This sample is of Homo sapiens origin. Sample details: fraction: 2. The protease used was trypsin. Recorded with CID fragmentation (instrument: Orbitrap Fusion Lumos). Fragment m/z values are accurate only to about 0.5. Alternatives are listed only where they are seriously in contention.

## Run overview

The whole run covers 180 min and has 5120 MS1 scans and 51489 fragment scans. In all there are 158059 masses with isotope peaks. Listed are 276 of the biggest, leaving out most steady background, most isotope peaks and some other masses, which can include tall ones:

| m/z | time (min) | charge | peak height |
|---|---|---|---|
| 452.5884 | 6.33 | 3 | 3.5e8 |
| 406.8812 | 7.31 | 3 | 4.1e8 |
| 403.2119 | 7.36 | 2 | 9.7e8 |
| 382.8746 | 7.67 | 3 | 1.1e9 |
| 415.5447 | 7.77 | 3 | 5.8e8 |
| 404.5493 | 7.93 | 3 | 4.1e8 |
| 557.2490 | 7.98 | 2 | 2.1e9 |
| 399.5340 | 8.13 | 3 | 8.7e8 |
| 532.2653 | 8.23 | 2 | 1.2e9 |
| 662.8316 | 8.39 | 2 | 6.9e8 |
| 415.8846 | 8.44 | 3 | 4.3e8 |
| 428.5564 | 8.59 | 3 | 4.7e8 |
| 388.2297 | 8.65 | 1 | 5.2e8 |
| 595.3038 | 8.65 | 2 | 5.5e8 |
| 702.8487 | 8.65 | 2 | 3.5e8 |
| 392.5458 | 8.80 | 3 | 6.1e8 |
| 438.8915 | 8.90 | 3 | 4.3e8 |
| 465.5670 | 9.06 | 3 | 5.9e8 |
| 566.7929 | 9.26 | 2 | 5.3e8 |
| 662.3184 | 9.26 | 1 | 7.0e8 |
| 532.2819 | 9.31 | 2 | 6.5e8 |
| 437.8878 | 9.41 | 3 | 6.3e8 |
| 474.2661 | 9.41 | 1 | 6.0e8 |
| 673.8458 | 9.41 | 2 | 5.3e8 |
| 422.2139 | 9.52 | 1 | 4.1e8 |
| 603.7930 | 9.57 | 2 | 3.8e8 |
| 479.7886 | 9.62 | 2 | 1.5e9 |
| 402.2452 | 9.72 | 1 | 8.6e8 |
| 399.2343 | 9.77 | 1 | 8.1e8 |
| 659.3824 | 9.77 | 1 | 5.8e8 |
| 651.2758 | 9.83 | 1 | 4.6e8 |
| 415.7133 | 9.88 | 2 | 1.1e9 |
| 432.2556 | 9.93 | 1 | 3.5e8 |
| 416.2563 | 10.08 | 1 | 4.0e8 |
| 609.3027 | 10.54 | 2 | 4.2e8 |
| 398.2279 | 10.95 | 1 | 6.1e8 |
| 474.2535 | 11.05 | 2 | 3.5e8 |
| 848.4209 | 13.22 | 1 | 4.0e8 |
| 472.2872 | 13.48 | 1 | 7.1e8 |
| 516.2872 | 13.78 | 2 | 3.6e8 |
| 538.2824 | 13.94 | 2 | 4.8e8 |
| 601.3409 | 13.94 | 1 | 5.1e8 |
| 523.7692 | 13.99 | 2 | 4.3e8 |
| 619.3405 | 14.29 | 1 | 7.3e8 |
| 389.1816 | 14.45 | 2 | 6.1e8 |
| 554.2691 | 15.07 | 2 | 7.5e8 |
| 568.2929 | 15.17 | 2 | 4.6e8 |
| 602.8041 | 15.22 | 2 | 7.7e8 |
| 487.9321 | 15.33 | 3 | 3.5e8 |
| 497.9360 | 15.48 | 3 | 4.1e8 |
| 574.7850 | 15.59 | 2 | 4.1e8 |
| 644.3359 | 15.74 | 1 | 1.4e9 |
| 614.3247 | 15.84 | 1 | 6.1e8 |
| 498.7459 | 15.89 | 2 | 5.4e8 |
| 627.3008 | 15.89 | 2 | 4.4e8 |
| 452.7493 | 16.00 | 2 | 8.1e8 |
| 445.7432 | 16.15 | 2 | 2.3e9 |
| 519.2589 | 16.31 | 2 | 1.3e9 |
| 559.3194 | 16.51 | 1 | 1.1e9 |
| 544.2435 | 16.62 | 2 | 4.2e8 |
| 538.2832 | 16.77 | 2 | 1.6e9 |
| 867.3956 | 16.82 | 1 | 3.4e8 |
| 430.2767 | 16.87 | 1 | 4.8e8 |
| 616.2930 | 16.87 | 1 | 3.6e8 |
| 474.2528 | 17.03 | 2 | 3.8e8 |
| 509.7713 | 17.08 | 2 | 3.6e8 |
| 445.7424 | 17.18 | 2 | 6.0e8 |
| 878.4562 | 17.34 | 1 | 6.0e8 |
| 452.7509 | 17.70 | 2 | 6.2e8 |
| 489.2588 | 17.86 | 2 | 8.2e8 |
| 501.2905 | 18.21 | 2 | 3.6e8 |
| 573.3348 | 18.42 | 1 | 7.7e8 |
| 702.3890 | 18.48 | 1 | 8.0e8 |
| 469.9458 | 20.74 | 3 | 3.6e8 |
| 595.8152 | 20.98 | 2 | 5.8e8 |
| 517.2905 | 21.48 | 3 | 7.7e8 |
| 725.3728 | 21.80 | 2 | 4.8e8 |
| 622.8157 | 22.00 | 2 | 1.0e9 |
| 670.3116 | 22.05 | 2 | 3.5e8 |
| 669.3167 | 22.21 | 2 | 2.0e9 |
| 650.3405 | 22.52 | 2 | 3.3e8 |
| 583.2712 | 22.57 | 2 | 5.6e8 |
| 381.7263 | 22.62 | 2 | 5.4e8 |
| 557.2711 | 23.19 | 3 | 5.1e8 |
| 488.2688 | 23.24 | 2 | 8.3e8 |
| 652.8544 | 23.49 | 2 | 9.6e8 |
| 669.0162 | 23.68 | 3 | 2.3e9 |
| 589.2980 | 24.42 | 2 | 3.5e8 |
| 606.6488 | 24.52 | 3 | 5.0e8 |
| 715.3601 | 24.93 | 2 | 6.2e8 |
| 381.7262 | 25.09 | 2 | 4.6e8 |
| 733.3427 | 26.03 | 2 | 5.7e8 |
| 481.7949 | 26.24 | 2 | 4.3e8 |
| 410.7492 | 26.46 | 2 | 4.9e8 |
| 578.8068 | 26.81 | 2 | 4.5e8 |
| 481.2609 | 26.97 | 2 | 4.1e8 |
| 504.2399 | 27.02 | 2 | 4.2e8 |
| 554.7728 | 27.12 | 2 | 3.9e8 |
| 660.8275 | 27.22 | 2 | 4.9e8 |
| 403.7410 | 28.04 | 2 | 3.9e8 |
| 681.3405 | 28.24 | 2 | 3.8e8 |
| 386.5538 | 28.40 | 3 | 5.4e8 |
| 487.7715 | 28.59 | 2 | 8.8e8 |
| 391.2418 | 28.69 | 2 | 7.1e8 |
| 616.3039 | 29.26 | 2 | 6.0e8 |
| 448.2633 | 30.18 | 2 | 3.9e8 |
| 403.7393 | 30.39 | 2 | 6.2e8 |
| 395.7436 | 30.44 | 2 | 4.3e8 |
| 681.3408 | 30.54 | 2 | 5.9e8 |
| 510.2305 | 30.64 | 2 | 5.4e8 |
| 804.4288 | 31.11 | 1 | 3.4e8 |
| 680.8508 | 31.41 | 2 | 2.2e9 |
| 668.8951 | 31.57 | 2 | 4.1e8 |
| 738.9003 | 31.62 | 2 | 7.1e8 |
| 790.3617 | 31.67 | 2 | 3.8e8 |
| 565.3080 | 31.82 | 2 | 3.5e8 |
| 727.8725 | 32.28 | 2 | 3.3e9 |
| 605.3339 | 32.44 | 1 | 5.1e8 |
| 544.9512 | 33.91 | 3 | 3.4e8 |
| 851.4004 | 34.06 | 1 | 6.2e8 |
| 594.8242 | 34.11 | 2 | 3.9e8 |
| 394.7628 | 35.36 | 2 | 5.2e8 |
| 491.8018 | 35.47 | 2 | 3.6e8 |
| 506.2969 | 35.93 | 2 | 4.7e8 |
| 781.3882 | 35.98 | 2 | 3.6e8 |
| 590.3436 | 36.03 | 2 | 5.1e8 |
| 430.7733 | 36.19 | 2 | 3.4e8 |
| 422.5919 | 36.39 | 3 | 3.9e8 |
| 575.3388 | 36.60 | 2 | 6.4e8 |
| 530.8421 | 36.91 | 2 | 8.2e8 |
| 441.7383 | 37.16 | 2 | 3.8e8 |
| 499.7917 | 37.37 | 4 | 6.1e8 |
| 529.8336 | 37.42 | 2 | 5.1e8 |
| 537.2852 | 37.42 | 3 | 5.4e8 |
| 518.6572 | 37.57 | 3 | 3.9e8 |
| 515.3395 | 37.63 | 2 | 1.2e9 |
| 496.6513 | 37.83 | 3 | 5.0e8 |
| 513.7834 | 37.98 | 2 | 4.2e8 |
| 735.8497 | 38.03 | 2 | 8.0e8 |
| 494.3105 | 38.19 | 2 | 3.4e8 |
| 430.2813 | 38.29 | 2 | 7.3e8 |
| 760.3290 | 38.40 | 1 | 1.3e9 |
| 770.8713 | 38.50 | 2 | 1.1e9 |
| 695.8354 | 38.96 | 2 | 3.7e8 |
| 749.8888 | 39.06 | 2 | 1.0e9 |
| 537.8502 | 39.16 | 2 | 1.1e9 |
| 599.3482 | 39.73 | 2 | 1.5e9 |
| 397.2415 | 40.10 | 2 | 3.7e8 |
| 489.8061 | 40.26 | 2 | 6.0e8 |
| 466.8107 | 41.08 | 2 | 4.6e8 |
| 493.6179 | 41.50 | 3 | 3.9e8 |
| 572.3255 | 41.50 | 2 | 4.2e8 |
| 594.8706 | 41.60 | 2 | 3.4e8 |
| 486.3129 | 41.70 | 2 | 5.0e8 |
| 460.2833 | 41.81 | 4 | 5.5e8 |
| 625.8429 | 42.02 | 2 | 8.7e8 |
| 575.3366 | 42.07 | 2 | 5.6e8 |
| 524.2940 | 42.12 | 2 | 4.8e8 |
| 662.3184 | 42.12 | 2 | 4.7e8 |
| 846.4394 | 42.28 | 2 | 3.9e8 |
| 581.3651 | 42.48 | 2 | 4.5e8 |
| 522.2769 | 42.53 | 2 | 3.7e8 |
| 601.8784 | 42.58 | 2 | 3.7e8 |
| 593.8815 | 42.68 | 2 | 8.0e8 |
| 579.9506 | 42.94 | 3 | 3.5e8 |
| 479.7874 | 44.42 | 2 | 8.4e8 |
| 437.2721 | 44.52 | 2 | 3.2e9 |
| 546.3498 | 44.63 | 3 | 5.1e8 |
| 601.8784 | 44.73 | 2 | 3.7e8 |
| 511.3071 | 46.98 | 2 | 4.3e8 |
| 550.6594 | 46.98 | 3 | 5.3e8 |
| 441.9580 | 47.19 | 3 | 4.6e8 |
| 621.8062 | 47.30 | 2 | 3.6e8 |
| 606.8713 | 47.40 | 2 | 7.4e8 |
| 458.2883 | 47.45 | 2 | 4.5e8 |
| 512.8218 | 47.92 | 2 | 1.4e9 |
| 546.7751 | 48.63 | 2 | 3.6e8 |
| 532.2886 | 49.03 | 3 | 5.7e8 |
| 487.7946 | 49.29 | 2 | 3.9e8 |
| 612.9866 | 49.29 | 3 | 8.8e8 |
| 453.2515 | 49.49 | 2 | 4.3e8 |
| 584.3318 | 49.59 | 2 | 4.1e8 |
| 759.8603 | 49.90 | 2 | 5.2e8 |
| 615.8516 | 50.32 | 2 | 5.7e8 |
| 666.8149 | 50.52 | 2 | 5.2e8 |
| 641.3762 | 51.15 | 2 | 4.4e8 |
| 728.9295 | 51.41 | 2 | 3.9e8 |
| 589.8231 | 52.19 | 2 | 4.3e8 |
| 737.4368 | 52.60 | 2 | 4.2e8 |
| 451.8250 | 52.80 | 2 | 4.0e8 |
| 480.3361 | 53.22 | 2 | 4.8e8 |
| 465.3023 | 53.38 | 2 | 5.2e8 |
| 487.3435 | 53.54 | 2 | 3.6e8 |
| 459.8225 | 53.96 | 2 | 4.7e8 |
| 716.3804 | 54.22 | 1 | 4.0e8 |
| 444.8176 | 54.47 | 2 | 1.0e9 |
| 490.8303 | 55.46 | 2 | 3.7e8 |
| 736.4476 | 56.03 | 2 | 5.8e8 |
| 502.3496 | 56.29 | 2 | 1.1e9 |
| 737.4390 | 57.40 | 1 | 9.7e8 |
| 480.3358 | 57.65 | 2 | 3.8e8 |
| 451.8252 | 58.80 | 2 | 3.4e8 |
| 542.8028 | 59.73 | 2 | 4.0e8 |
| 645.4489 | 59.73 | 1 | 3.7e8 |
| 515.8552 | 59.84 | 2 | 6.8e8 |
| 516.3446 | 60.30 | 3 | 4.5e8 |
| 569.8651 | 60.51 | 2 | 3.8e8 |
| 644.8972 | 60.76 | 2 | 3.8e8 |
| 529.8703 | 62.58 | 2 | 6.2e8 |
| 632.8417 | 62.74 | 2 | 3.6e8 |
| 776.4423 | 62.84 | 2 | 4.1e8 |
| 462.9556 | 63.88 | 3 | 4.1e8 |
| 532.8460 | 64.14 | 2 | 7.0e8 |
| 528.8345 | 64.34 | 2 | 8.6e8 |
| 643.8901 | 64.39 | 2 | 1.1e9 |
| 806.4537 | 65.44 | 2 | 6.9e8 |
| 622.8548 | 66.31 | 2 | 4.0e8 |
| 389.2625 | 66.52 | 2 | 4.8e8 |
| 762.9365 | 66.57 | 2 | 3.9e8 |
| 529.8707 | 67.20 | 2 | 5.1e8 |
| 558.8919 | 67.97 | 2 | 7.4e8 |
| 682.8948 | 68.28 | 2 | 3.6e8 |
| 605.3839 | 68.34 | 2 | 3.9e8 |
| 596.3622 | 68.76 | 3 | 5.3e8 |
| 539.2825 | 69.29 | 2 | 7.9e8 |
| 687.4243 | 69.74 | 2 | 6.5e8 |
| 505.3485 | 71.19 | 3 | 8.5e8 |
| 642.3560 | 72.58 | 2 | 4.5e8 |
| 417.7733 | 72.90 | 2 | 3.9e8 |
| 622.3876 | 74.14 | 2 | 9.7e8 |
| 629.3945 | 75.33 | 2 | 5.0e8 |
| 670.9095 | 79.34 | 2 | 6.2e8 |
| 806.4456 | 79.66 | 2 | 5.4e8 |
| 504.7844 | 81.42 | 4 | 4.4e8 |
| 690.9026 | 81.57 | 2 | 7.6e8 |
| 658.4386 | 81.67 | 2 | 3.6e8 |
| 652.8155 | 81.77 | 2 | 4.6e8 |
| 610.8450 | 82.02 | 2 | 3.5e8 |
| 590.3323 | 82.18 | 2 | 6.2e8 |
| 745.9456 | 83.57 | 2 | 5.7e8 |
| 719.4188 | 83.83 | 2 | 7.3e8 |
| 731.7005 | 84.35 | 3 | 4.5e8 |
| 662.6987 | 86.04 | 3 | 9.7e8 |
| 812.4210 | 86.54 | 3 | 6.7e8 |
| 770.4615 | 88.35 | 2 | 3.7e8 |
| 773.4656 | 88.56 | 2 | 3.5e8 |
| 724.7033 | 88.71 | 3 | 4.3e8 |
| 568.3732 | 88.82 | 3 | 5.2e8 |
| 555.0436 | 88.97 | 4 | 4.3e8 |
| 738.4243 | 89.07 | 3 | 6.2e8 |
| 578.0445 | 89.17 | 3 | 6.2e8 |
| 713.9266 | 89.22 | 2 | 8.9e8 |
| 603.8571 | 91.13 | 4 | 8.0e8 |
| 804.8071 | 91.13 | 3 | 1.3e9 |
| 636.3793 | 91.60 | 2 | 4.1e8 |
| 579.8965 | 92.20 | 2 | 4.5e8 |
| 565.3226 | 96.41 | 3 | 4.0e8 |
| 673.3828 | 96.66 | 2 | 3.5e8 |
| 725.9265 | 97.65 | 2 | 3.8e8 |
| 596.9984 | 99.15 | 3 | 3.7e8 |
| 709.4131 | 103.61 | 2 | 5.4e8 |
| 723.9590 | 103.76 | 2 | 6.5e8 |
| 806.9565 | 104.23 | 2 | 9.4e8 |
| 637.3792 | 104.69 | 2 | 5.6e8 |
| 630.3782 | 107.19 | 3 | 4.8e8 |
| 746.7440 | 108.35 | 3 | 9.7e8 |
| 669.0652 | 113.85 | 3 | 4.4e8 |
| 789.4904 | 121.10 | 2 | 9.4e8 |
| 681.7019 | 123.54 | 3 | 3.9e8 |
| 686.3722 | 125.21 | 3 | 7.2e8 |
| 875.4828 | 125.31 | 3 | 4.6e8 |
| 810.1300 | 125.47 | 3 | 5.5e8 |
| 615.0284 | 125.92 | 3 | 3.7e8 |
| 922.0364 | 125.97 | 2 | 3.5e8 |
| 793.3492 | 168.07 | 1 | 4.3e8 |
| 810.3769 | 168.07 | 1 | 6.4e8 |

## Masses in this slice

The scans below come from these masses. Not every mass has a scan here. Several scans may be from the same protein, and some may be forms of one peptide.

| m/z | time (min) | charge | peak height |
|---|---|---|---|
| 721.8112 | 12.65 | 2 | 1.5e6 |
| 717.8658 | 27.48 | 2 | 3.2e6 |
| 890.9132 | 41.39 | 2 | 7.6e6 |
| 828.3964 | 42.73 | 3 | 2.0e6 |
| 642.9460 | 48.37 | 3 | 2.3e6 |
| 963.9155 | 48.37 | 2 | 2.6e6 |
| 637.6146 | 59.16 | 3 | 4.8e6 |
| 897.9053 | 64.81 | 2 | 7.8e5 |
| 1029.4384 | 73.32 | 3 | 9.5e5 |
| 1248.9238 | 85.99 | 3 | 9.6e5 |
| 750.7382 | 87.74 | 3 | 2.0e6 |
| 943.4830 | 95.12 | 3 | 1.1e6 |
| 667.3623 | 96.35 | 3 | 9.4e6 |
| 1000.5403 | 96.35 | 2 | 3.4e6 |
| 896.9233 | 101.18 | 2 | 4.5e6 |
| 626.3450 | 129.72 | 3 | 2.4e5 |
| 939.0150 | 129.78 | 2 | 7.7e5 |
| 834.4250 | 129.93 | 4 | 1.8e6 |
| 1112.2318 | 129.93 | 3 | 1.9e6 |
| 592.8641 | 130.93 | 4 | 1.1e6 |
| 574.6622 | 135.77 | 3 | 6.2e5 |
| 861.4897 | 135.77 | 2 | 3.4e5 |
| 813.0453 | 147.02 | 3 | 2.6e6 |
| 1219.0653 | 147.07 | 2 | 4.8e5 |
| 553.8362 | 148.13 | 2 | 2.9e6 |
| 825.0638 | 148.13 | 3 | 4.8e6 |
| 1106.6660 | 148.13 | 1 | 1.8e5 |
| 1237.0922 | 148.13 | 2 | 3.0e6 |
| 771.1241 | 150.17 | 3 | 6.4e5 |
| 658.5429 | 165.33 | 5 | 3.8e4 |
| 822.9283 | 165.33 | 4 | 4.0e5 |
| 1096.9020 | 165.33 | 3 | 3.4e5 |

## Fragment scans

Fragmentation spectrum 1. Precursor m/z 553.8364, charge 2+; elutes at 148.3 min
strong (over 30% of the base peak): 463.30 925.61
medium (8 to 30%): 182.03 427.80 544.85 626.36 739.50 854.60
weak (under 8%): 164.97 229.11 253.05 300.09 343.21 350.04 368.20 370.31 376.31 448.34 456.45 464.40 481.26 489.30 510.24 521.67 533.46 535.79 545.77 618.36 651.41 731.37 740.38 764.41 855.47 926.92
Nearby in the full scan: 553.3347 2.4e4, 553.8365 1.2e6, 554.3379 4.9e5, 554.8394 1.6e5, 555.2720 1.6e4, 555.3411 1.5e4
Ion assignments:
182.03: y1
253.05: y2
368.20: y3
481.26: y4
764.41: y7
343.21: b1
456.45: b2
626.36: b4
739.50: b5
854.60: b6
925.61: b7
350.04: y3-18
544.85: p-18(2+)
740.38: b5 13C
855.47: b6 13C
Top hit: [+229.1629]-ILGLLDAY (confidence 0.99)

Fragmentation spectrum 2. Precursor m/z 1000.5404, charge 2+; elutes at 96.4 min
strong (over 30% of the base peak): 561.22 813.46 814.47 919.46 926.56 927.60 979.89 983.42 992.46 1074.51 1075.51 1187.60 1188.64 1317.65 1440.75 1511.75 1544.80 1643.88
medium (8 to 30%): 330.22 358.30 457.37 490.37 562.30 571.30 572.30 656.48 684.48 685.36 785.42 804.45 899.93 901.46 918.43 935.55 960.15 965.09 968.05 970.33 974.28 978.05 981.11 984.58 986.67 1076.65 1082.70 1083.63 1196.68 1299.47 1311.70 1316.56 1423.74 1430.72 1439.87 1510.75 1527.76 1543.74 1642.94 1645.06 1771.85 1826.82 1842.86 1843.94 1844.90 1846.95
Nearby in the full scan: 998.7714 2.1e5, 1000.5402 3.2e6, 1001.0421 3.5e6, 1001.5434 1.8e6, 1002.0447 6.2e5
Ion assignments:
490.37: y4
561.22: y5
804.45: y7
918.43: y8
1074.51: y10
1187.60: y11
1316.56: y12
1543.74: y14
1642.94: y15
358.30: b1
457.37: b2
571.30: b3
684.48: b4
813.46: b5
926.56: b6
983.42: b7
1082.70: b8
1196.68: b9
1439.87: b11
1510.75: b12
901.46: y8-17
330.22: a1
656.48: a4
785.42: a5
992.46: p-17(2+)
984.58: b7 13C
1083.63: b8 13C
Top hit: [+229.1629]-QVNLEIGVNNEAPFAR (confidence 0.99)

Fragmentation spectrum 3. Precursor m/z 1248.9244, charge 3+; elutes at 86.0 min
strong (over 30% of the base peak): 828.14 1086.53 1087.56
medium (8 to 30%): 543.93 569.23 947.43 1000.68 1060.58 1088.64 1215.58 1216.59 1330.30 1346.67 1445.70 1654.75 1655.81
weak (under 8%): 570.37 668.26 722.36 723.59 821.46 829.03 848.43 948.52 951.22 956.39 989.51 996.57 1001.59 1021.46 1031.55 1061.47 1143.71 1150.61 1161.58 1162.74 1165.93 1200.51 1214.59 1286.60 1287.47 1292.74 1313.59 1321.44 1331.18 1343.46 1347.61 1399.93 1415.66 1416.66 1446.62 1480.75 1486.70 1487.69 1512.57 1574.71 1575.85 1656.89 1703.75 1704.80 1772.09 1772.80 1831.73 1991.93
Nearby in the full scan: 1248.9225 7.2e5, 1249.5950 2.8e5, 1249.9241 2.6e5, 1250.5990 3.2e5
Ion assignments:
722.36: y6
821.46: y7
989.51: y9
1086.53: y10
543.93: y10(2+)
1215.58: y11
1286.60: y12
1415.66: y13
1486.70: y14
1654.75: y16
828.14: y16(2+)
1021.46: y19(2+)
1150.61: y21(2+)
1292.74: y24(2+)
1399.93: y26(2+)
848.43: b6
947.43: b7
1060.58: b8
1161.58: b9
1346.67: b11
1445.70: b12
1574.71: b13
1703.75: b14
1831.73: b15
1991.93: b16
996.57: b16(2+)
1330.30: b23(2+)
1061.47: b8 13C
1087.56: y10 13C
1162.74: b9 13C
1216.59: y11 13C
1287.47: y12 13C
1347.61: b11 13C
1416.66: y13 13C
1446.62: b12 13C
1487.69: y14 13C
1575.85: b13 13C
1655.81: y16 13C
Top hit: [+229.1629]-GTTEDDVLTGQVEEQC[+57.0215]VPAAEAEPPAVSETTER (confidence 0.99)

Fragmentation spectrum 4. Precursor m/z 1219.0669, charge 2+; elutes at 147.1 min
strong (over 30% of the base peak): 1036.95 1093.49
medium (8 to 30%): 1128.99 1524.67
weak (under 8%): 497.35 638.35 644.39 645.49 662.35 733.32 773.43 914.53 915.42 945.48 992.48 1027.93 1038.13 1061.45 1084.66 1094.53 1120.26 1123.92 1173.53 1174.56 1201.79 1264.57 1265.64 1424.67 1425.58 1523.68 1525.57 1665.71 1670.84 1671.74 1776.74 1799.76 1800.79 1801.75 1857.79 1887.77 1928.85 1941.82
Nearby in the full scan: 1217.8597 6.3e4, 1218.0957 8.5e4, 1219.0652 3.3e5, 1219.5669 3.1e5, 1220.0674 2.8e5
Ion assignments:
638.35: y6
914.53: y8
1173.53: y10
497.35: b3
644.39: b4
773.43: b5
945.48: b7
1264.57: b10
1424.67: b11
1523.68: b12
1670.84: b13
1265.64: b10 13C
Top hit: [+229.1629]-VPAFEGDDGFC[+57.0215]VFESNAIAY (confidence 0.90)

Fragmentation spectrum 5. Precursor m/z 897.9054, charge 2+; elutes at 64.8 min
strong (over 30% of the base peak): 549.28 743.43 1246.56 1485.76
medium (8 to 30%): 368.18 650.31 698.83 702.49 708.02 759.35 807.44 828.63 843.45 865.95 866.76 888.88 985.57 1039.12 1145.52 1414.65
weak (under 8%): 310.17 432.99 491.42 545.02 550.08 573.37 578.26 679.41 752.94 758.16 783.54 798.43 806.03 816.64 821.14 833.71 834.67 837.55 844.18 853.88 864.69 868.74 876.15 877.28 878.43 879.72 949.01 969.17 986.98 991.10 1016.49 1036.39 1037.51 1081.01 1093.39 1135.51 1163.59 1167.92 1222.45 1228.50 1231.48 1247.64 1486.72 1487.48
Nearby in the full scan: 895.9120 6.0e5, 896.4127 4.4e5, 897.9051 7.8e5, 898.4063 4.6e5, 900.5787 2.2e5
Ion assignments:
310.17: y2
549.28: y5
650.31: y6
1036.39: y9
1093.39: y10
1222.45: y11
573.37: b3
702.49: b4
759.35: b5
985.57: b7
1145.52: b8
1246.56: b9
1414.65: b11
1485.76: b12
1228.50: b9-18
888.88: p-18(2+)
550.08: y5 13C
1037.51: y9 13C
1247.64: b9 13C
1486.72: b12 13C
Top hit: [+229.1629]-DLDEGPEC[+57.0215]TPAAQY (confidence 0.99)

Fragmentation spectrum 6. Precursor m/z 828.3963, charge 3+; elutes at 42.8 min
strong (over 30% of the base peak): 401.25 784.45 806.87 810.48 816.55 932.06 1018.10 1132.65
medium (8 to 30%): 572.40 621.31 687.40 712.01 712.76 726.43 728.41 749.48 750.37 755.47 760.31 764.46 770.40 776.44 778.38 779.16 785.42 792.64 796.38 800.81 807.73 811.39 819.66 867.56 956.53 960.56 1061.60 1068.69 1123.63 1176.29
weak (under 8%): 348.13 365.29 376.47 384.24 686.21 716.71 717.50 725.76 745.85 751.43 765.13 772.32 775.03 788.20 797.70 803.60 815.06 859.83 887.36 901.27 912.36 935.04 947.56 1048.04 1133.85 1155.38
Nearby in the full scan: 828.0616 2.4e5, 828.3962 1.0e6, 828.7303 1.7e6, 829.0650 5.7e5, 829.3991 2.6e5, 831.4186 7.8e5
Ion assignments:
348.13: y3
621.31: y6
750.37: y7
712.01: y11(2+)
776.44: y12(2+)
819.66: y13(2+)
956.53: y16(2+)
572.40: b3
687.40: b4
867.56: b12(2+)
932.06: b13(2+)
960.56: b14(2+)
1018.10: b15(2+)
1068.69: b16(2+)
1132.65: b17(2+)
726.43: b5-18
1123.63: b17-18(2+)
1061.60: b8 or y18-18(2+)
1176.29: b18(2+) or b9
751.43: y7 13C
Top hit: [+229.1629]-NEVN[+0.9840]GTSEDIK[+229.1629]SEGDTQSN (confidence 0.90)

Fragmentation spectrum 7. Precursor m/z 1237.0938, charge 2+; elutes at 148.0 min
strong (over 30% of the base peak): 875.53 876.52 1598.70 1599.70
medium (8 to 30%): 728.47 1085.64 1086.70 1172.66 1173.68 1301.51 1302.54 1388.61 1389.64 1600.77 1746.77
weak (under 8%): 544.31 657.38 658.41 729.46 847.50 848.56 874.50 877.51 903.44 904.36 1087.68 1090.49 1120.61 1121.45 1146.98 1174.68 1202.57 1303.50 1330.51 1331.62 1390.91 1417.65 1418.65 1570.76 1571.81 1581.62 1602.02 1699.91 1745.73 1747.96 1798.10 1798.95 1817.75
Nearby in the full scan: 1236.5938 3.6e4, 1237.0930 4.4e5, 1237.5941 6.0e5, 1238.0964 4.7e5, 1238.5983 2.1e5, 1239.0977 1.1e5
Ion assignments:
903.44: y7
1301.51: y10
1388.61: y11
1598.70: y13
1745.73: y14
544.31: b3
657.38: b4
728.47: b5
875.53: b6
1085.64: b8
1172.66: b9
847.50: a6
658.41: b4 13C
729.46: b5 13C
876.52: b6 13C
1086.70: b8 13C
1173.68: b9 13C
Top hit: [+229.1629]-GQELAFPLSPDWQVDYESY (confidence 0.90)

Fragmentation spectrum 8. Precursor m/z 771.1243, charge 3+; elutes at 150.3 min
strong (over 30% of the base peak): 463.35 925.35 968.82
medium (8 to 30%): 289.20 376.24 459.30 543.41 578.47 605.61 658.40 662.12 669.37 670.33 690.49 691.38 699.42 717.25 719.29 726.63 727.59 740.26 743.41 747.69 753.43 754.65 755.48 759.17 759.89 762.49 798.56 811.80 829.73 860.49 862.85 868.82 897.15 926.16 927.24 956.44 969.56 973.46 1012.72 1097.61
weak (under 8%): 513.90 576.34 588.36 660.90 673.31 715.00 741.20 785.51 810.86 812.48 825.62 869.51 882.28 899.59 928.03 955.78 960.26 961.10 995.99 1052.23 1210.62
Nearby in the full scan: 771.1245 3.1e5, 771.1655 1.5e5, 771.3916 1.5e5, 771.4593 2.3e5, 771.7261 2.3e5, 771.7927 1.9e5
Ion assignments:
376.24: y1
463.35: y2
576.34: y3
690.49: y4
860.49: y6
669.37: b4
605.61: b9(2+)
662.12: b10(2+)
726.63: b11(2+)
811.80: b13(2+)
868.82: b14(2+)
925.35: b15(2+)
968.82: b16(2+)
785.51: y5-18
Top hit: [+229.1629]-VQIVDPSQILEGINLSK[+229.1629] (confidence 0.99)

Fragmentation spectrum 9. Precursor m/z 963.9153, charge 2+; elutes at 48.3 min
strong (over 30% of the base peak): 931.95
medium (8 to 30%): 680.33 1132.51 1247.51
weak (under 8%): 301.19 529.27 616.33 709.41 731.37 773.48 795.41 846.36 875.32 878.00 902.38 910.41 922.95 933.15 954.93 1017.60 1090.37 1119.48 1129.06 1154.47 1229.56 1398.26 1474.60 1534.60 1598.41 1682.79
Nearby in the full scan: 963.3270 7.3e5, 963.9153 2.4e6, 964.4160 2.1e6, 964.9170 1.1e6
Ion assignments:
680.33: y6
795.41: y7
910.41: y8
1154.47: y10
773.48: b5
1017.60: b7
1132.51: b8
1247.51: b9
1474.60: b12
1229.56: b9-18
954.93: p-18(2+)
Top hit: [+229.1629]-VAEEDEDDDGGIM[+15.9949]MR (confidence 0.50) / [+229.1629]-VAEEDEDDDGGIMM[+15.9949]R (confidence 0.45)

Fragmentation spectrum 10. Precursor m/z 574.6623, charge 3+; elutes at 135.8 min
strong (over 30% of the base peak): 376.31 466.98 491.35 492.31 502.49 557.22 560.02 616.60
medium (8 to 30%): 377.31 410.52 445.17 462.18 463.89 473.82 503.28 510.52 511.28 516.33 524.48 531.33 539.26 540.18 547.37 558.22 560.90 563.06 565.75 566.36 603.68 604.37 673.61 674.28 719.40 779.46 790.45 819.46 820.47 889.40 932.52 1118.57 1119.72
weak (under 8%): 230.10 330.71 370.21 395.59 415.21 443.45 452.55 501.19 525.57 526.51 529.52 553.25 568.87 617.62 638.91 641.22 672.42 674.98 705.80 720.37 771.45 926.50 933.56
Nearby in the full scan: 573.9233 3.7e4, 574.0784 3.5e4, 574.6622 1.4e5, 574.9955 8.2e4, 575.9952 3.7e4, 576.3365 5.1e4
Ion assignments:
376.31: y1
491.35: y2
604.37: y3
719.40: y4
790.45: y5
395.59: y5(2+)
452.55: y6(2+)
672.42: b4
819.46: b5
410.52: b5(2+)
932.52: b6
466.98: b6(2+)
502.49: b7(2+)
1118.57: b8
560.02: b8(2+)
616.60: b9(2+)
443.45: y6-18(2+)
673.61: y10-18(2+) or b10(2+)
568.87: p-18(3+)
377.31: y1 13C
720.37: y4 13C
820.47: b5 13C
933.56: b6 13C
1119.72: b8 13C
Top hit: [+229.1629]-ELEAFIADLDK[+229.1629] (confidence 0.99)

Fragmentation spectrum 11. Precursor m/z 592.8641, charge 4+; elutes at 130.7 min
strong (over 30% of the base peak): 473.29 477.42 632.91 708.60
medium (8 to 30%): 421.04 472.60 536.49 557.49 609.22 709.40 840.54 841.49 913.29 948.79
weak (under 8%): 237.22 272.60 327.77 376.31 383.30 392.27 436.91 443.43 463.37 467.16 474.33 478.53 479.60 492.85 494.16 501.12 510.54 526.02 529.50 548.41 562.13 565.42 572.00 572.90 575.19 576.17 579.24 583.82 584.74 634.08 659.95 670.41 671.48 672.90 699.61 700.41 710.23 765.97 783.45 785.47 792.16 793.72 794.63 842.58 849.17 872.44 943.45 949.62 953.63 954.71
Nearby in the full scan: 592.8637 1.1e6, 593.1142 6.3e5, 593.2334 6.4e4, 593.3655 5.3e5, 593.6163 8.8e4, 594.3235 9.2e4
Ion assignments:
376.31: y1
473.29: y2
237.22: y2(2+)
659.95: y10(2+)
708.60: y11(2+)
472.60: y11(3+)
793.72: y13(2+)
670.41: b4
840.54: b6
421.04: b6(2+)
953.63: b7
477.42: b7(2+)
913.29: b15(2+)
948.79: b16(2+)
565.42: b9-18(2+)
474.33: y2 13C
671.48: b4 13C
841.49: b6 13C
954.71: b7 13C
Top hit: [+229.1629]-IVEVLGIPPAHILDQAPK[+229.1629] (confidence 0.99)

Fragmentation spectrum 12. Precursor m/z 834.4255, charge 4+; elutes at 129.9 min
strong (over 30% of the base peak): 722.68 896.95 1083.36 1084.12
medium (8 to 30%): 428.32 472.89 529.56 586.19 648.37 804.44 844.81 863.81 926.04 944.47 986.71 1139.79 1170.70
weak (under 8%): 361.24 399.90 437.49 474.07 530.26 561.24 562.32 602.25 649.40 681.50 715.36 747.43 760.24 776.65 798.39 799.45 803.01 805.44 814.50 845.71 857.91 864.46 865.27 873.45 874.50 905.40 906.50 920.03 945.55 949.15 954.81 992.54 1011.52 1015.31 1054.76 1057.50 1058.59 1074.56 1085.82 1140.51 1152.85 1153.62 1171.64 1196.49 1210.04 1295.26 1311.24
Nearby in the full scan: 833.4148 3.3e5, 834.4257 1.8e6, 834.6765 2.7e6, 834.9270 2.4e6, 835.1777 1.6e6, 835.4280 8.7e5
Ion assignments:
361.24: y3
561.24: y5
648.37: y6
747.43: y7
804.44: y8
1083.36: y19(2+)
722.68: y19(3+)
1139.79: y20(2+)
602.25: b3
715.36: b4
873.45: b6
944.47: b7
472.89: b7(2+)
1057.50: b8
529.56: b8(2+)
1170.70: b9
798.39: b5-18
799.45: b5-17
562.32: y5 13C
649.40: y6 13C
805.44: y8 13C
945.55: b7 13C
1058.59: b8 13C
1171.64: b9 13C
Top hit: [+229.1629]-ENEITGALLPC[+57.0215]LDESRFENLGVSSLGER (confidence 0.98)

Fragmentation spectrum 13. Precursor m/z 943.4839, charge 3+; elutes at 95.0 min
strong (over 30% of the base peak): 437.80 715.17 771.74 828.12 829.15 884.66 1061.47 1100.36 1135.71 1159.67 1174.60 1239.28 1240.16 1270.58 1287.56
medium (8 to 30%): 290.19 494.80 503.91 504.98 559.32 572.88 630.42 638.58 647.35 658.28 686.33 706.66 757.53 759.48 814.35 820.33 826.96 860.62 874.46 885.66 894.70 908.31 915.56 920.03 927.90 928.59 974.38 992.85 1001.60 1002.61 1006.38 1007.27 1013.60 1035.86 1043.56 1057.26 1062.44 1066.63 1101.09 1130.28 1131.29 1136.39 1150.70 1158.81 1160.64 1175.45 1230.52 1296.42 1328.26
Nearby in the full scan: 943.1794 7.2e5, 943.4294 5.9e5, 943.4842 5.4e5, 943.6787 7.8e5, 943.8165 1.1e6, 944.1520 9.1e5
Ion assignments:
290.19: y2
559.32: y5
974.38: y9
1061.47: y10
1174.60: y11
1287.56: y12
759.48: b4
874.46: b5
437.80: b5(2+)
715.17: b10(2+)
771.74: b11(2+)
828.12: b12(2+)
884.66: b13(2+)
1135.71: b18(2+)
1270.58: b21(2+)
630.42: b3 or y6
1035.86: b16(2+) or y19(2+)
1100.36: b17(2+) or y20(2+)
1062.44: y10 13C
1175.45: y11 13C
Top hit: [+229.1629]-RFPEDLAQQNLIISNTEAPGDDR (confidence 0.99)

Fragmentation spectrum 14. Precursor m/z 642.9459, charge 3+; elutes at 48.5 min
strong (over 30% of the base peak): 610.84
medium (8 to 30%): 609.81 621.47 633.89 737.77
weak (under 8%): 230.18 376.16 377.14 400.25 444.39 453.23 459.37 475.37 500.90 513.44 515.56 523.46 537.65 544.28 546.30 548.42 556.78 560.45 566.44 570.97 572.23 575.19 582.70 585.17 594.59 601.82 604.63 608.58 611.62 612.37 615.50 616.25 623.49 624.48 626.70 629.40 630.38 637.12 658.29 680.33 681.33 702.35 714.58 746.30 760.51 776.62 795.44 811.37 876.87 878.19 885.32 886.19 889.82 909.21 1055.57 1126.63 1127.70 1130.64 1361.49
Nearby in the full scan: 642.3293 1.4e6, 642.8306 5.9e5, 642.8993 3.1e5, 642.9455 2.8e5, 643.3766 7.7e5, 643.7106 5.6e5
Ion assignments:
453.23: y3
623.49: y5
680.33: y6
795.44: y7
513.44: y9(2+)
400.25: b2
658.29: b4
1361.49: b11
681.33: b11(2+)
737.77: b12(2+)
811.37: b13(2+)
876.87: b14(2+)
Top hit: [+229.1629]-VAEEDEDDDGGIM[+15.9949]MR (confidence 0.75) / [+229.1629]-VAEEDEDDDGGIMM[+15.9949]R (confidence 0.15)

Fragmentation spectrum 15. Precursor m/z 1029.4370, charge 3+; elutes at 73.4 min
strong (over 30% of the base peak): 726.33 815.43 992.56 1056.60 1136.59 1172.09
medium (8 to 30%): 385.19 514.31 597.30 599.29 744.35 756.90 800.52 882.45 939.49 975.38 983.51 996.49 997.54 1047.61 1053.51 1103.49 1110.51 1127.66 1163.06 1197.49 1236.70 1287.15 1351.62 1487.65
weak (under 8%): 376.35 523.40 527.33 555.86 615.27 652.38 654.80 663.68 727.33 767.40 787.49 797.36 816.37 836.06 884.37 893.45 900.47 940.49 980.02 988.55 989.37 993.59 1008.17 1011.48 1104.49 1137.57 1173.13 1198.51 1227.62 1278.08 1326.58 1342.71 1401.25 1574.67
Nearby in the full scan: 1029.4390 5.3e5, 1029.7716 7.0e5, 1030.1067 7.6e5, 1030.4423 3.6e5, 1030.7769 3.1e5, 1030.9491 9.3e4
Ion assignments:
376.35: y1
523.40: y2
652.38: y3
767.40: y4
882.45: y5
939.49: y6
996.49: y7
1053.51: y8
527.33: y8(2+)
1110.51: y9
555.86: y9(2+)
1197.49: y10
599.29: y10(2+)
1326.58: y11
756.90: y12(2+)
800.52: y13(2+)
836.06: y14(2+)
893.45: y15(2+)
992.56: y17(2+)
1056.60: y18(2+)
1136.59: y19(2+)
1172.09: y20(2+)
1236.70: y21(2+)
1287.15: y22(2+)
1351.62: y23(2+)
1401.25: y24(2+)
385.19: b4
514.31: b5
615.27: b6
744.35: b7
815.43: b8
975.38: b9
1103.49: b10
1487.65: b14
1574.67: b15
884.37: y15-18(2+)
983.51: y17-18(2+)
1047.61: y18-18(2+)
1127.66: y19-18(2+)
1163.06: y20-18(2+)
1227.62: y21-18(2+)
1278.08: y22-18(2+)
1342.71: y23-18(2+)
597.30: b6-18
726.33: b7-18
797.36: b8-18
980.02: b18-18(2+)
727.33: b7-18 13C
816.37: b8 13C
940.49: y6 13C
1104.49: b10 13C
1198.51: y10 13C
Top hit: [+42.0106]-ATAVETEAC[+57.0215]QPTDASWESGGGGDDEM[+15.9949]K[+229.1629] (confidence 0.99)

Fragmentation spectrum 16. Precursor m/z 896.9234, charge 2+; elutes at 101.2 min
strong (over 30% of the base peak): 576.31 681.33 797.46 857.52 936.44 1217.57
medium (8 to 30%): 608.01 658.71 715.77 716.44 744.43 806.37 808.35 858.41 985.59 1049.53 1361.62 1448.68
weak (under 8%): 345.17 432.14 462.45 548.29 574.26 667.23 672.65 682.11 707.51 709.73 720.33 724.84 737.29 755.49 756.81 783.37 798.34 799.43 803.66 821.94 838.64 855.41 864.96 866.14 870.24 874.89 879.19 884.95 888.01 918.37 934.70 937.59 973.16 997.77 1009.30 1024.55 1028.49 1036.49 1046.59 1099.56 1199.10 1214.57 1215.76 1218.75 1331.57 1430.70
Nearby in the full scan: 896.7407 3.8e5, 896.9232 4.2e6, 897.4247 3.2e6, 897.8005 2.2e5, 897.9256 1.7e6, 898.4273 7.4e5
Ion assignments:
345.17: y2
432.14: y3
808.35: y6
936.44: y7
1049.53: y8
1217.57: y10
1331.57: y11
576.31: b3
744.43: b5
857.52: b6
985.59: b7
1099.56: b8
1214.57: b9
1361.62: b10
1448.68: b11
918.37: y7-18
1430.70: b11-18
548.29: a3
716.44: a5
888.01: p-18(2+)
858.41: b6 13C
937.59: y7 13C
1215.76: b9 13C
1218.75: y10 13C
Top hit: [+229.1629]-MTNPAIQNDFSYY (confidence 0.99)

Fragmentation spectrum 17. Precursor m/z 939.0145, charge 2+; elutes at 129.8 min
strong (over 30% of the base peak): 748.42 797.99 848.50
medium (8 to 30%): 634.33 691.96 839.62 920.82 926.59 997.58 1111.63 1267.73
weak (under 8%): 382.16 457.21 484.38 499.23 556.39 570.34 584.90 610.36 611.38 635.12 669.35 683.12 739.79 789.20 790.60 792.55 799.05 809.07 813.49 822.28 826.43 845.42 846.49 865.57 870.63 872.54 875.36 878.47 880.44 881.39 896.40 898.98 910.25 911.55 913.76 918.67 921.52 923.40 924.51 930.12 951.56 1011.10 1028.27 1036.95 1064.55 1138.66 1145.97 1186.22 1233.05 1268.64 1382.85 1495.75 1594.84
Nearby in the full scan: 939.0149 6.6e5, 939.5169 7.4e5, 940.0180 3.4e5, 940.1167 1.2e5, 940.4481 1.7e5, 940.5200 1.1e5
Ion assignments:
382.16: y3
610.36: y5
880.44: y8
951.56: y9
813.49: b5
926.59: b6
997.58: b7
1111.63: b8
1267.73: b10
1382.85: b11
1495.75: b12
1594.84: b13
748.42: y7-18
881.39: y8 13C
1268.64: b10 13C
Top hit: [+229.1629]-VQENLLANGVDLVTY (confidence 0.99)

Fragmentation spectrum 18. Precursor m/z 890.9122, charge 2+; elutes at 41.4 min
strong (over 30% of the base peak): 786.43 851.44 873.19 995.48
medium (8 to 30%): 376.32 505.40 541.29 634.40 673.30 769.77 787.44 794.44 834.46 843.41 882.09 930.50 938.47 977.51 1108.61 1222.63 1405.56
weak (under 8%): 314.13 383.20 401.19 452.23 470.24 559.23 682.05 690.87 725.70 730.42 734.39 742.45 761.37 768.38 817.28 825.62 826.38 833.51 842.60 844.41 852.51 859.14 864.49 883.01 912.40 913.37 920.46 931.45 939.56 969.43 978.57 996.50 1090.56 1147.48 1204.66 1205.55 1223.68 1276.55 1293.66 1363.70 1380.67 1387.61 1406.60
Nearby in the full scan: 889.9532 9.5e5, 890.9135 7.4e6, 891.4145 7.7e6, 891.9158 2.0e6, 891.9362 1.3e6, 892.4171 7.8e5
Ion assignments:
376.32: y1
505.40: y2
634.40: y3
794.44: y4
851.44: y5
938.47: y6
995.48: y7
1108.61: y8
1222.63: y9
1293.66: y10
1380.67: y11
734.39: y12(2+)
769.77: y13(2+)
314.13: b3
401.19: b4
559.23: b6
673.30: b7
786.43: b8
843.41: b9
930.50: b10
1147.48: b12
1276.55: b13
1405.56: b14
920.46: y6-18
977.51: y7-18
1090.56: y8-18
1204.66: y9-18
1205.55: y9-17
383.20: b4-18
470.24: b5-18
541.29: b6-18
768.38: b8-18
912.40: b10-18
969.43: b11-18
1387.61: b14-18
834.46: y5-17 or y14(2+)
882.09: p-18(2+)
787.44: b8 13C
844.41: b9 13C
852.51: y5 13C
931.45: b10 13C
939.56: y6 13C
996.50: y7 13C
1223.68: y9 13C
1406.60: b14 13C
Top hit: [+42.0106]-AEASSANLGSGC[+57.0215]EEK[+229.1629] (confidence 0.99)

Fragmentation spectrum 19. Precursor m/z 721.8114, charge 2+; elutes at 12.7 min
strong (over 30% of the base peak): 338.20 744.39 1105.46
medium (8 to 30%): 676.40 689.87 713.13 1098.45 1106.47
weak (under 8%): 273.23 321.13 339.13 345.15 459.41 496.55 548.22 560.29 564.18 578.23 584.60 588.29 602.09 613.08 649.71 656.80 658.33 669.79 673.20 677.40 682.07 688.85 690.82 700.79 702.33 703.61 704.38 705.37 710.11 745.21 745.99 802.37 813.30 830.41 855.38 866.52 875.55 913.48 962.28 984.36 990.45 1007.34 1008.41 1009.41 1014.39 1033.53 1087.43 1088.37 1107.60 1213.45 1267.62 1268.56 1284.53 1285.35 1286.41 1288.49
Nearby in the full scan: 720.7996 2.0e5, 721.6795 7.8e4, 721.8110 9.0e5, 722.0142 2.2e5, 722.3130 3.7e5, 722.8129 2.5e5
Ion assignments:
338.20: y2
855.38: y6
1098.45: y8
345.15: b1
459.41: b2
588.29: b3
702.33: b4
830.41: b5
990.45: b6
1105.46: b7
1268.56: b8
321.13: y2-17
1087.43: b7-18
1088.37: b7-17
713.13: p-18(2+)
1106.47: b7 13C
Top hit: [+229.1629]-DNENQC[+57.0215]DYR (confidence 0.99)

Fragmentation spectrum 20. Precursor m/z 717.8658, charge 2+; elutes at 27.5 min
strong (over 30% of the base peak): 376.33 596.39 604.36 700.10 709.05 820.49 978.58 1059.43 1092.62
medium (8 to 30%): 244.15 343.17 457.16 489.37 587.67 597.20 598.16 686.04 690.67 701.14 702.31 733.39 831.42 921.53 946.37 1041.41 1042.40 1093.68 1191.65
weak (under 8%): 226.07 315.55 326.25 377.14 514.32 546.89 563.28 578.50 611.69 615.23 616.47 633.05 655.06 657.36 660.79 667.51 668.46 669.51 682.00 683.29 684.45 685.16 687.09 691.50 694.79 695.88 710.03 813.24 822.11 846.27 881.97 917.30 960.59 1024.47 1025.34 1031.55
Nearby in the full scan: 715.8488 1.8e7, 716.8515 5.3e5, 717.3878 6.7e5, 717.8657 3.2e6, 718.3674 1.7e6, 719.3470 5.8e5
Ion assignments:
376.33: y1
489.37: y2
604.36: y3
733.39: y4
820.49: y5
921.53: y6
978.58: y7
1092.62: y8
546.89: y8(2+)
1191.65: y9
596.39: y9(2+)
244.15: b2
343.17: b3
457.16: b4
514.32: b5
615.23: b6
702.31: b7
831.42: b8
946.37: b9
1059.43: b10
960.59: y7-18
226.07: b2-18
326.25: b3-17
684.45: b7-18
1041.41: b10-18
1031.55: a10
709.05: p-18(2+)
377.14: y1 13C
1093.68: y8 13C
Top hit: NEVNGTSEDIK[+229.1629] (confidence 0.99)

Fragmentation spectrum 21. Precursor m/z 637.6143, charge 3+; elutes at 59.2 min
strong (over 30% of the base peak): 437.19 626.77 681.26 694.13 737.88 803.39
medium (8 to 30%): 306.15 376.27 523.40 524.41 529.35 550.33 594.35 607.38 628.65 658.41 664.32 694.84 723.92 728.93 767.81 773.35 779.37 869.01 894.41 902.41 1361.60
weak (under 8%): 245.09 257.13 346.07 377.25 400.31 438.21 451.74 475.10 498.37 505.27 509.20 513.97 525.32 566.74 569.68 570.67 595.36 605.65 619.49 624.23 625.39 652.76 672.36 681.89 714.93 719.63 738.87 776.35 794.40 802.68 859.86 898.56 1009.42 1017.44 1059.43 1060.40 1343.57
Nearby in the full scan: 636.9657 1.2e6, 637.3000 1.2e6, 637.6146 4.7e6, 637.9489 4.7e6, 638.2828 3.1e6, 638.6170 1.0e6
Ion assignments:
306.15: y2
437.19: y3
550.33: y4
607.38: y5
664.32: y6
779.37: y7
894.41: y8
1009.42: y9
505.27: y9(2+)
569.68: y10(2+)
626.77: y11(2+)
400.31: b2
529.35: b3
658.41: b4
773.35: b5
902.41: b6
1017.44: b7
509.20: b7(2+)
566.74: b8(2+)
624.23: b9(2+)
652.76: b10(2+)
1361.60: b11
681.26: b11(2+)
737.88: b12(2+)
803.39: b13(2+)
869.01: b14(2+)
1343.57: b11-18
672.36: b11-18(2+)
728.93: b12-18(2+)
794.40: b13-18(2+)
859.86: b14-18(2+)
438.21: y3 13C
Top hit: [+229.1629]-VAEEDEDDDGGIMMR (confidence 0.99)

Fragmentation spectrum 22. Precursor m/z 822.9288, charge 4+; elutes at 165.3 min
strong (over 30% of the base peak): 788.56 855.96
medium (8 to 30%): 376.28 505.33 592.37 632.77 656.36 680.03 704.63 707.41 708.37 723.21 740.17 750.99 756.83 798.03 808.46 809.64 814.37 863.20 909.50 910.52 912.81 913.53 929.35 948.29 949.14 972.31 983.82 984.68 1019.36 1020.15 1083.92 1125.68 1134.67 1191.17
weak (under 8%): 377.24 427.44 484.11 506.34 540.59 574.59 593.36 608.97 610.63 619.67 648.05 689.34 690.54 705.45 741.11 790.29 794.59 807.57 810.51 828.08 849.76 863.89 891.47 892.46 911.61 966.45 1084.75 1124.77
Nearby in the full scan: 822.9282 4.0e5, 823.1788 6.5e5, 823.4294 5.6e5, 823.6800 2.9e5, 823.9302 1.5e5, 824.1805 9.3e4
Ion assignments:
376.28: y1
505.33: y2
592.37: y3
707.41: y4
808.46: y5
909.50: y6
966.45: b6
648.05: b10(2+)
704.63: b11(2+)
740.17: b12(2+)
863.20: b14(2+)
912.81: b15(2+)
948.29: b16(2+)
983.82: b17(2+)
1019.36: b18(2+)
689.34: y4-18
891.47: y6-18
788.56: b13-18(2+)
377.24: y1 13C
506.34: y2 13C
593.36: y3 13C
708.37: y4 13C
910.52: y6 13C
Top hit: [+229.1629]-DLEEHIISAGLADMVAAAETITTDSEK[+229.1629] (confidence 0.99)

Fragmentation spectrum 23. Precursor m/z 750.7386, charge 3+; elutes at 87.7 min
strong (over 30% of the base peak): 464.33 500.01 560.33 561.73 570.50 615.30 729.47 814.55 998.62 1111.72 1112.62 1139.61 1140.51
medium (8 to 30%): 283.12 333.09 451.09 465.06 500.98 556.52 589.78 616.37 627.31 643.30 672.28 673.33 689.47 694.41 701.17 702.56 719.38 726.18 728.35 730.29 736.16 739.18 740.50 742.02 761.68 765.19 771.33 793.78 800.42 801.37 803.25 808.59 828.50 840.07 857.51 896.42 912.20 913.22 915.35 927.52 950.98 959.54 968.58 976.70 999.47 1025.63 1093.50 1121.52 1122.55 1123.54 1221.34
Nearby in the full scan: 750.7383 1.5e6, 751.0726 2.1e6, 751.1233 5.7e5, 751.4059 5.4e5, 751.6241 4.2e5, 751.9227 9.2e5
Ion assignments:
333.09: y3
615.30: y7
672.28: y8
729.47: y9
800.42: y10
857.51: y11
1139.61: y14
570.50: y14(2+)
627.31: y15(2+)
740.50: y18(2+)
771.33: b5
828.50: b6
927.52: b7
464.33: b7(2+)
998.62: b8
500.01: b8(2+)
1111.72: b9
726.18: b13(2+)
761.68: b14(2+)
959.54: b20(2+)
616.37: y7 13C
730.29: y9 13C
999.47: b8 13C
1112.62: b9 13C
1140.51: y14 13C
Top hit: [+229.1629]-LLGEEGVALPANGAGGPGGASAR (confidence 0.99)

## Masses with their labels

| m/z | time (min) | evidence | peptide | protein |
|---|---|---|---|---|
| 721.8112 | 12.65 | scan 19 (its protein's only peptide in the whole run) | [+229.1629]-DNENQC[+57.0215]DYR | SGO2 (rests on one peptide) |
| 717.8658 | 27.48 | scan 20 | NEVNGTSEDIK[+229.1629] | LUC7L3 |
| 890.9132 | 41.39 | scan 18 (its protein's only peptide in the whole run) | [+42.0106]-AEASSANLGSGC[+57.0215]EEK[+229.1629] | PMF1 (rests on one peptide) |
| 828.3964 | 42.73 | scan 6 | [+229.1629]-NEVN[+0.9840]GTSEDIK[+229.1629]SEGDTQSN | LUC7L3 |
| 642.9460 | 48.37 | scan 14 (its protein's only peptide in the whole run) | [+229.1629]-VAEEDEDDDGGIM[+15.9949]MR (site uncertain) | SLC9A1 (rests on one peptide) |
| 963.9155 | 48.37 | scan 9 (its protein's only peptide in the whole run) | [+229.1629]-VAEEDEDDDGGIM[+15.9949]MR (site uncertain) | SLC9A1 (rests on one peptide) |
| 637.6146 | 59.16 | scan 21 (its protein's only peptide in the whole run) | [+229.1629]-VAEEDEDDDGGIMMR | SLC9A1 (rests on one peptide) |
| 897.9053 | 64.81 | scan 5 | [+229.1629]-DLDEGPEC[+57.0215]TPAAQY | DSC3 |
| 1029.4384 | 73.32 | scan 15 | [+42.0106]-ATAVETEAC[+57.0215]QPTDASWESGGGGDDEM[+15.9949]K[+229.1629] | TASOR |
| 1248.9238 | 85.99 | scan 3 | [+229.1629]-GTTEDDVLTGQVEEQC[+57.0215]VPAAEAEPPAVSETTER | TASOR |
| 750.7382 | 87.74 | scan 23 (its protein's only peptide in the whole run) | [+229.1629]-LLGEEGVALPANGAGGPGGASAR | SLC12A9 (rests on one peptide) |
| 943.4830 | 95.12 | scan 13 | [+229.1629]-RFPEDLAQQNLIISNTEAPGDDR | DSC3 |
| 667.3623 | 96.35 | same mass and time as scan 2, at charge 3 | [+229.1629]-QVNLEIGVNNEAPFAR | DSC3 |
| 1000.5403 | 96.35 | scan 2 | [+229.1629]-QVNLEIGVNNEAPFAR | DSC3 |
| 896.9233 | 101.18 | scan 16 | [+229.1629]-MTNPAIQNDFSYY | CYRIB |
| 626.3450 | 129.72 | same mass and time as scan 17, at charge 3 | [+229.1629]-VQENLLANGVDLVTY | ATP6V1C1 |
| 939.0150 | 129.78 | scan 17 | [+229.1629]-VQENLLANGVDLVTY | ATP6V1C1 |
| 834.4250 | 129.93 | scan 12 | [+229.1629]-ENEITGALLPC[+57.0215]LDESRFENLGVSSLGER | SAMHD1 |
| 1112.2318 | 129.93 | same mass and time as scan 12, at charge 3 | [+229.1629]-ENEITGALLPC[+57.0215]LDESRFENLGVSSLGER | SAMHD1 |
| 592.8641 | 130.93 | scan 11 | [+229.1629]-IVEVLGIPPAHILDQAPK[+229.1629] | DYRK1A |
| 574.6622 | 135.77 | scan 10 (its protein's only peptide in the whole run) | [+229.1629]-ELEAFIADLDK[+229.1629] | RGCC (rests on one peptide) |
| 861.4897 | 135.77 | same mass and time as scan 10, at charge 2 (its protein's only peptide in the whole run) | [+229.1629]-ELEAFIADLDK[+229.1629] | RGCC (rests on one peptide) |
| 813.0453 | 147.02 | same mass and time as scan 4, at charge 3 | [+229.1629]-VPAFEGDDGFC[+57.0215]VFESNAIAY | EEF1G |
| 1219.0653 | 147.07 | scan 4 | [+229.1629]-VPAFEGDDGFC[+57.0215]VFESNAIAY | EEF1G |
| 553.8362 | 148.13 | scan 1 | [+229.1629]-ILGLLDAY | EEF1G |
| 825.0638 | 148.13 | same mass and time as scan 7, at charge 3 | [+229.1629]-GQELAFPLSPDWQVDYESY | EEF1G |
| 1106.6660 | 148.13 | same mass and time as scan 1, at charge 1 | [+229.1629]-ILGLLDAY | EEF1G |
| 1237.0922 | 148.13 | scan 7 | [+229.1629]-GQELAFPLSPDWQVDYESY | EEF1G |
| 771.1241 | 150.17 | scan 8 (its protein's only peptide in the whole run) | [+229.1629]-VQIVDPSQILEGINLSK[+229.1629] | PCNX1 (rests on one peptide) |
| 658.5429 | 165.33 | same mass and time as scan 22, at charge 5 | [+229.1629]-DLEEHIISAGLADMVAAAETITTDSEK[+229.1629] | CUL5 |
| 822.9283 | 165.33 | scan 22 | [+229.1629]-DLEEHIISAGLADMVAAAETITTDSEK[+229.1629] | CUL5 |
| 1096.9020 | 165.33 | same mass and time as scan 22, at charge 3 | [+229.1629]-DLEEHIISAGLADMVAAAETITTDSEK[+229.1629] | CUL5 |

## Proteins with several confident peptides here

- Scans 1, 4 and 7: 3 peptides of Elongation factor 1-gamma (EEF1G, P26641). These scans cover residues 58-77, 138-145 and 379-397 of its 437 residues.
- Scans 2, 5 and 13: 3 peptides of Desmocollin-3 (DSC3, Q14574). These scans cover residues 430-445, 464-477 and 722-744 of its 896 residues.
- Scans 3 and 15: 2 peptides of Protein TASOR (TASOR, Q9UK61). These scans cover residues 2-28 and 987-1019 of its 1670 residues.
- Scans 6 and 20: 2 peptides of Luc7-like protein 3 (LUC7L3, O95232). These scans cover residues 414-432 of its 432 residues.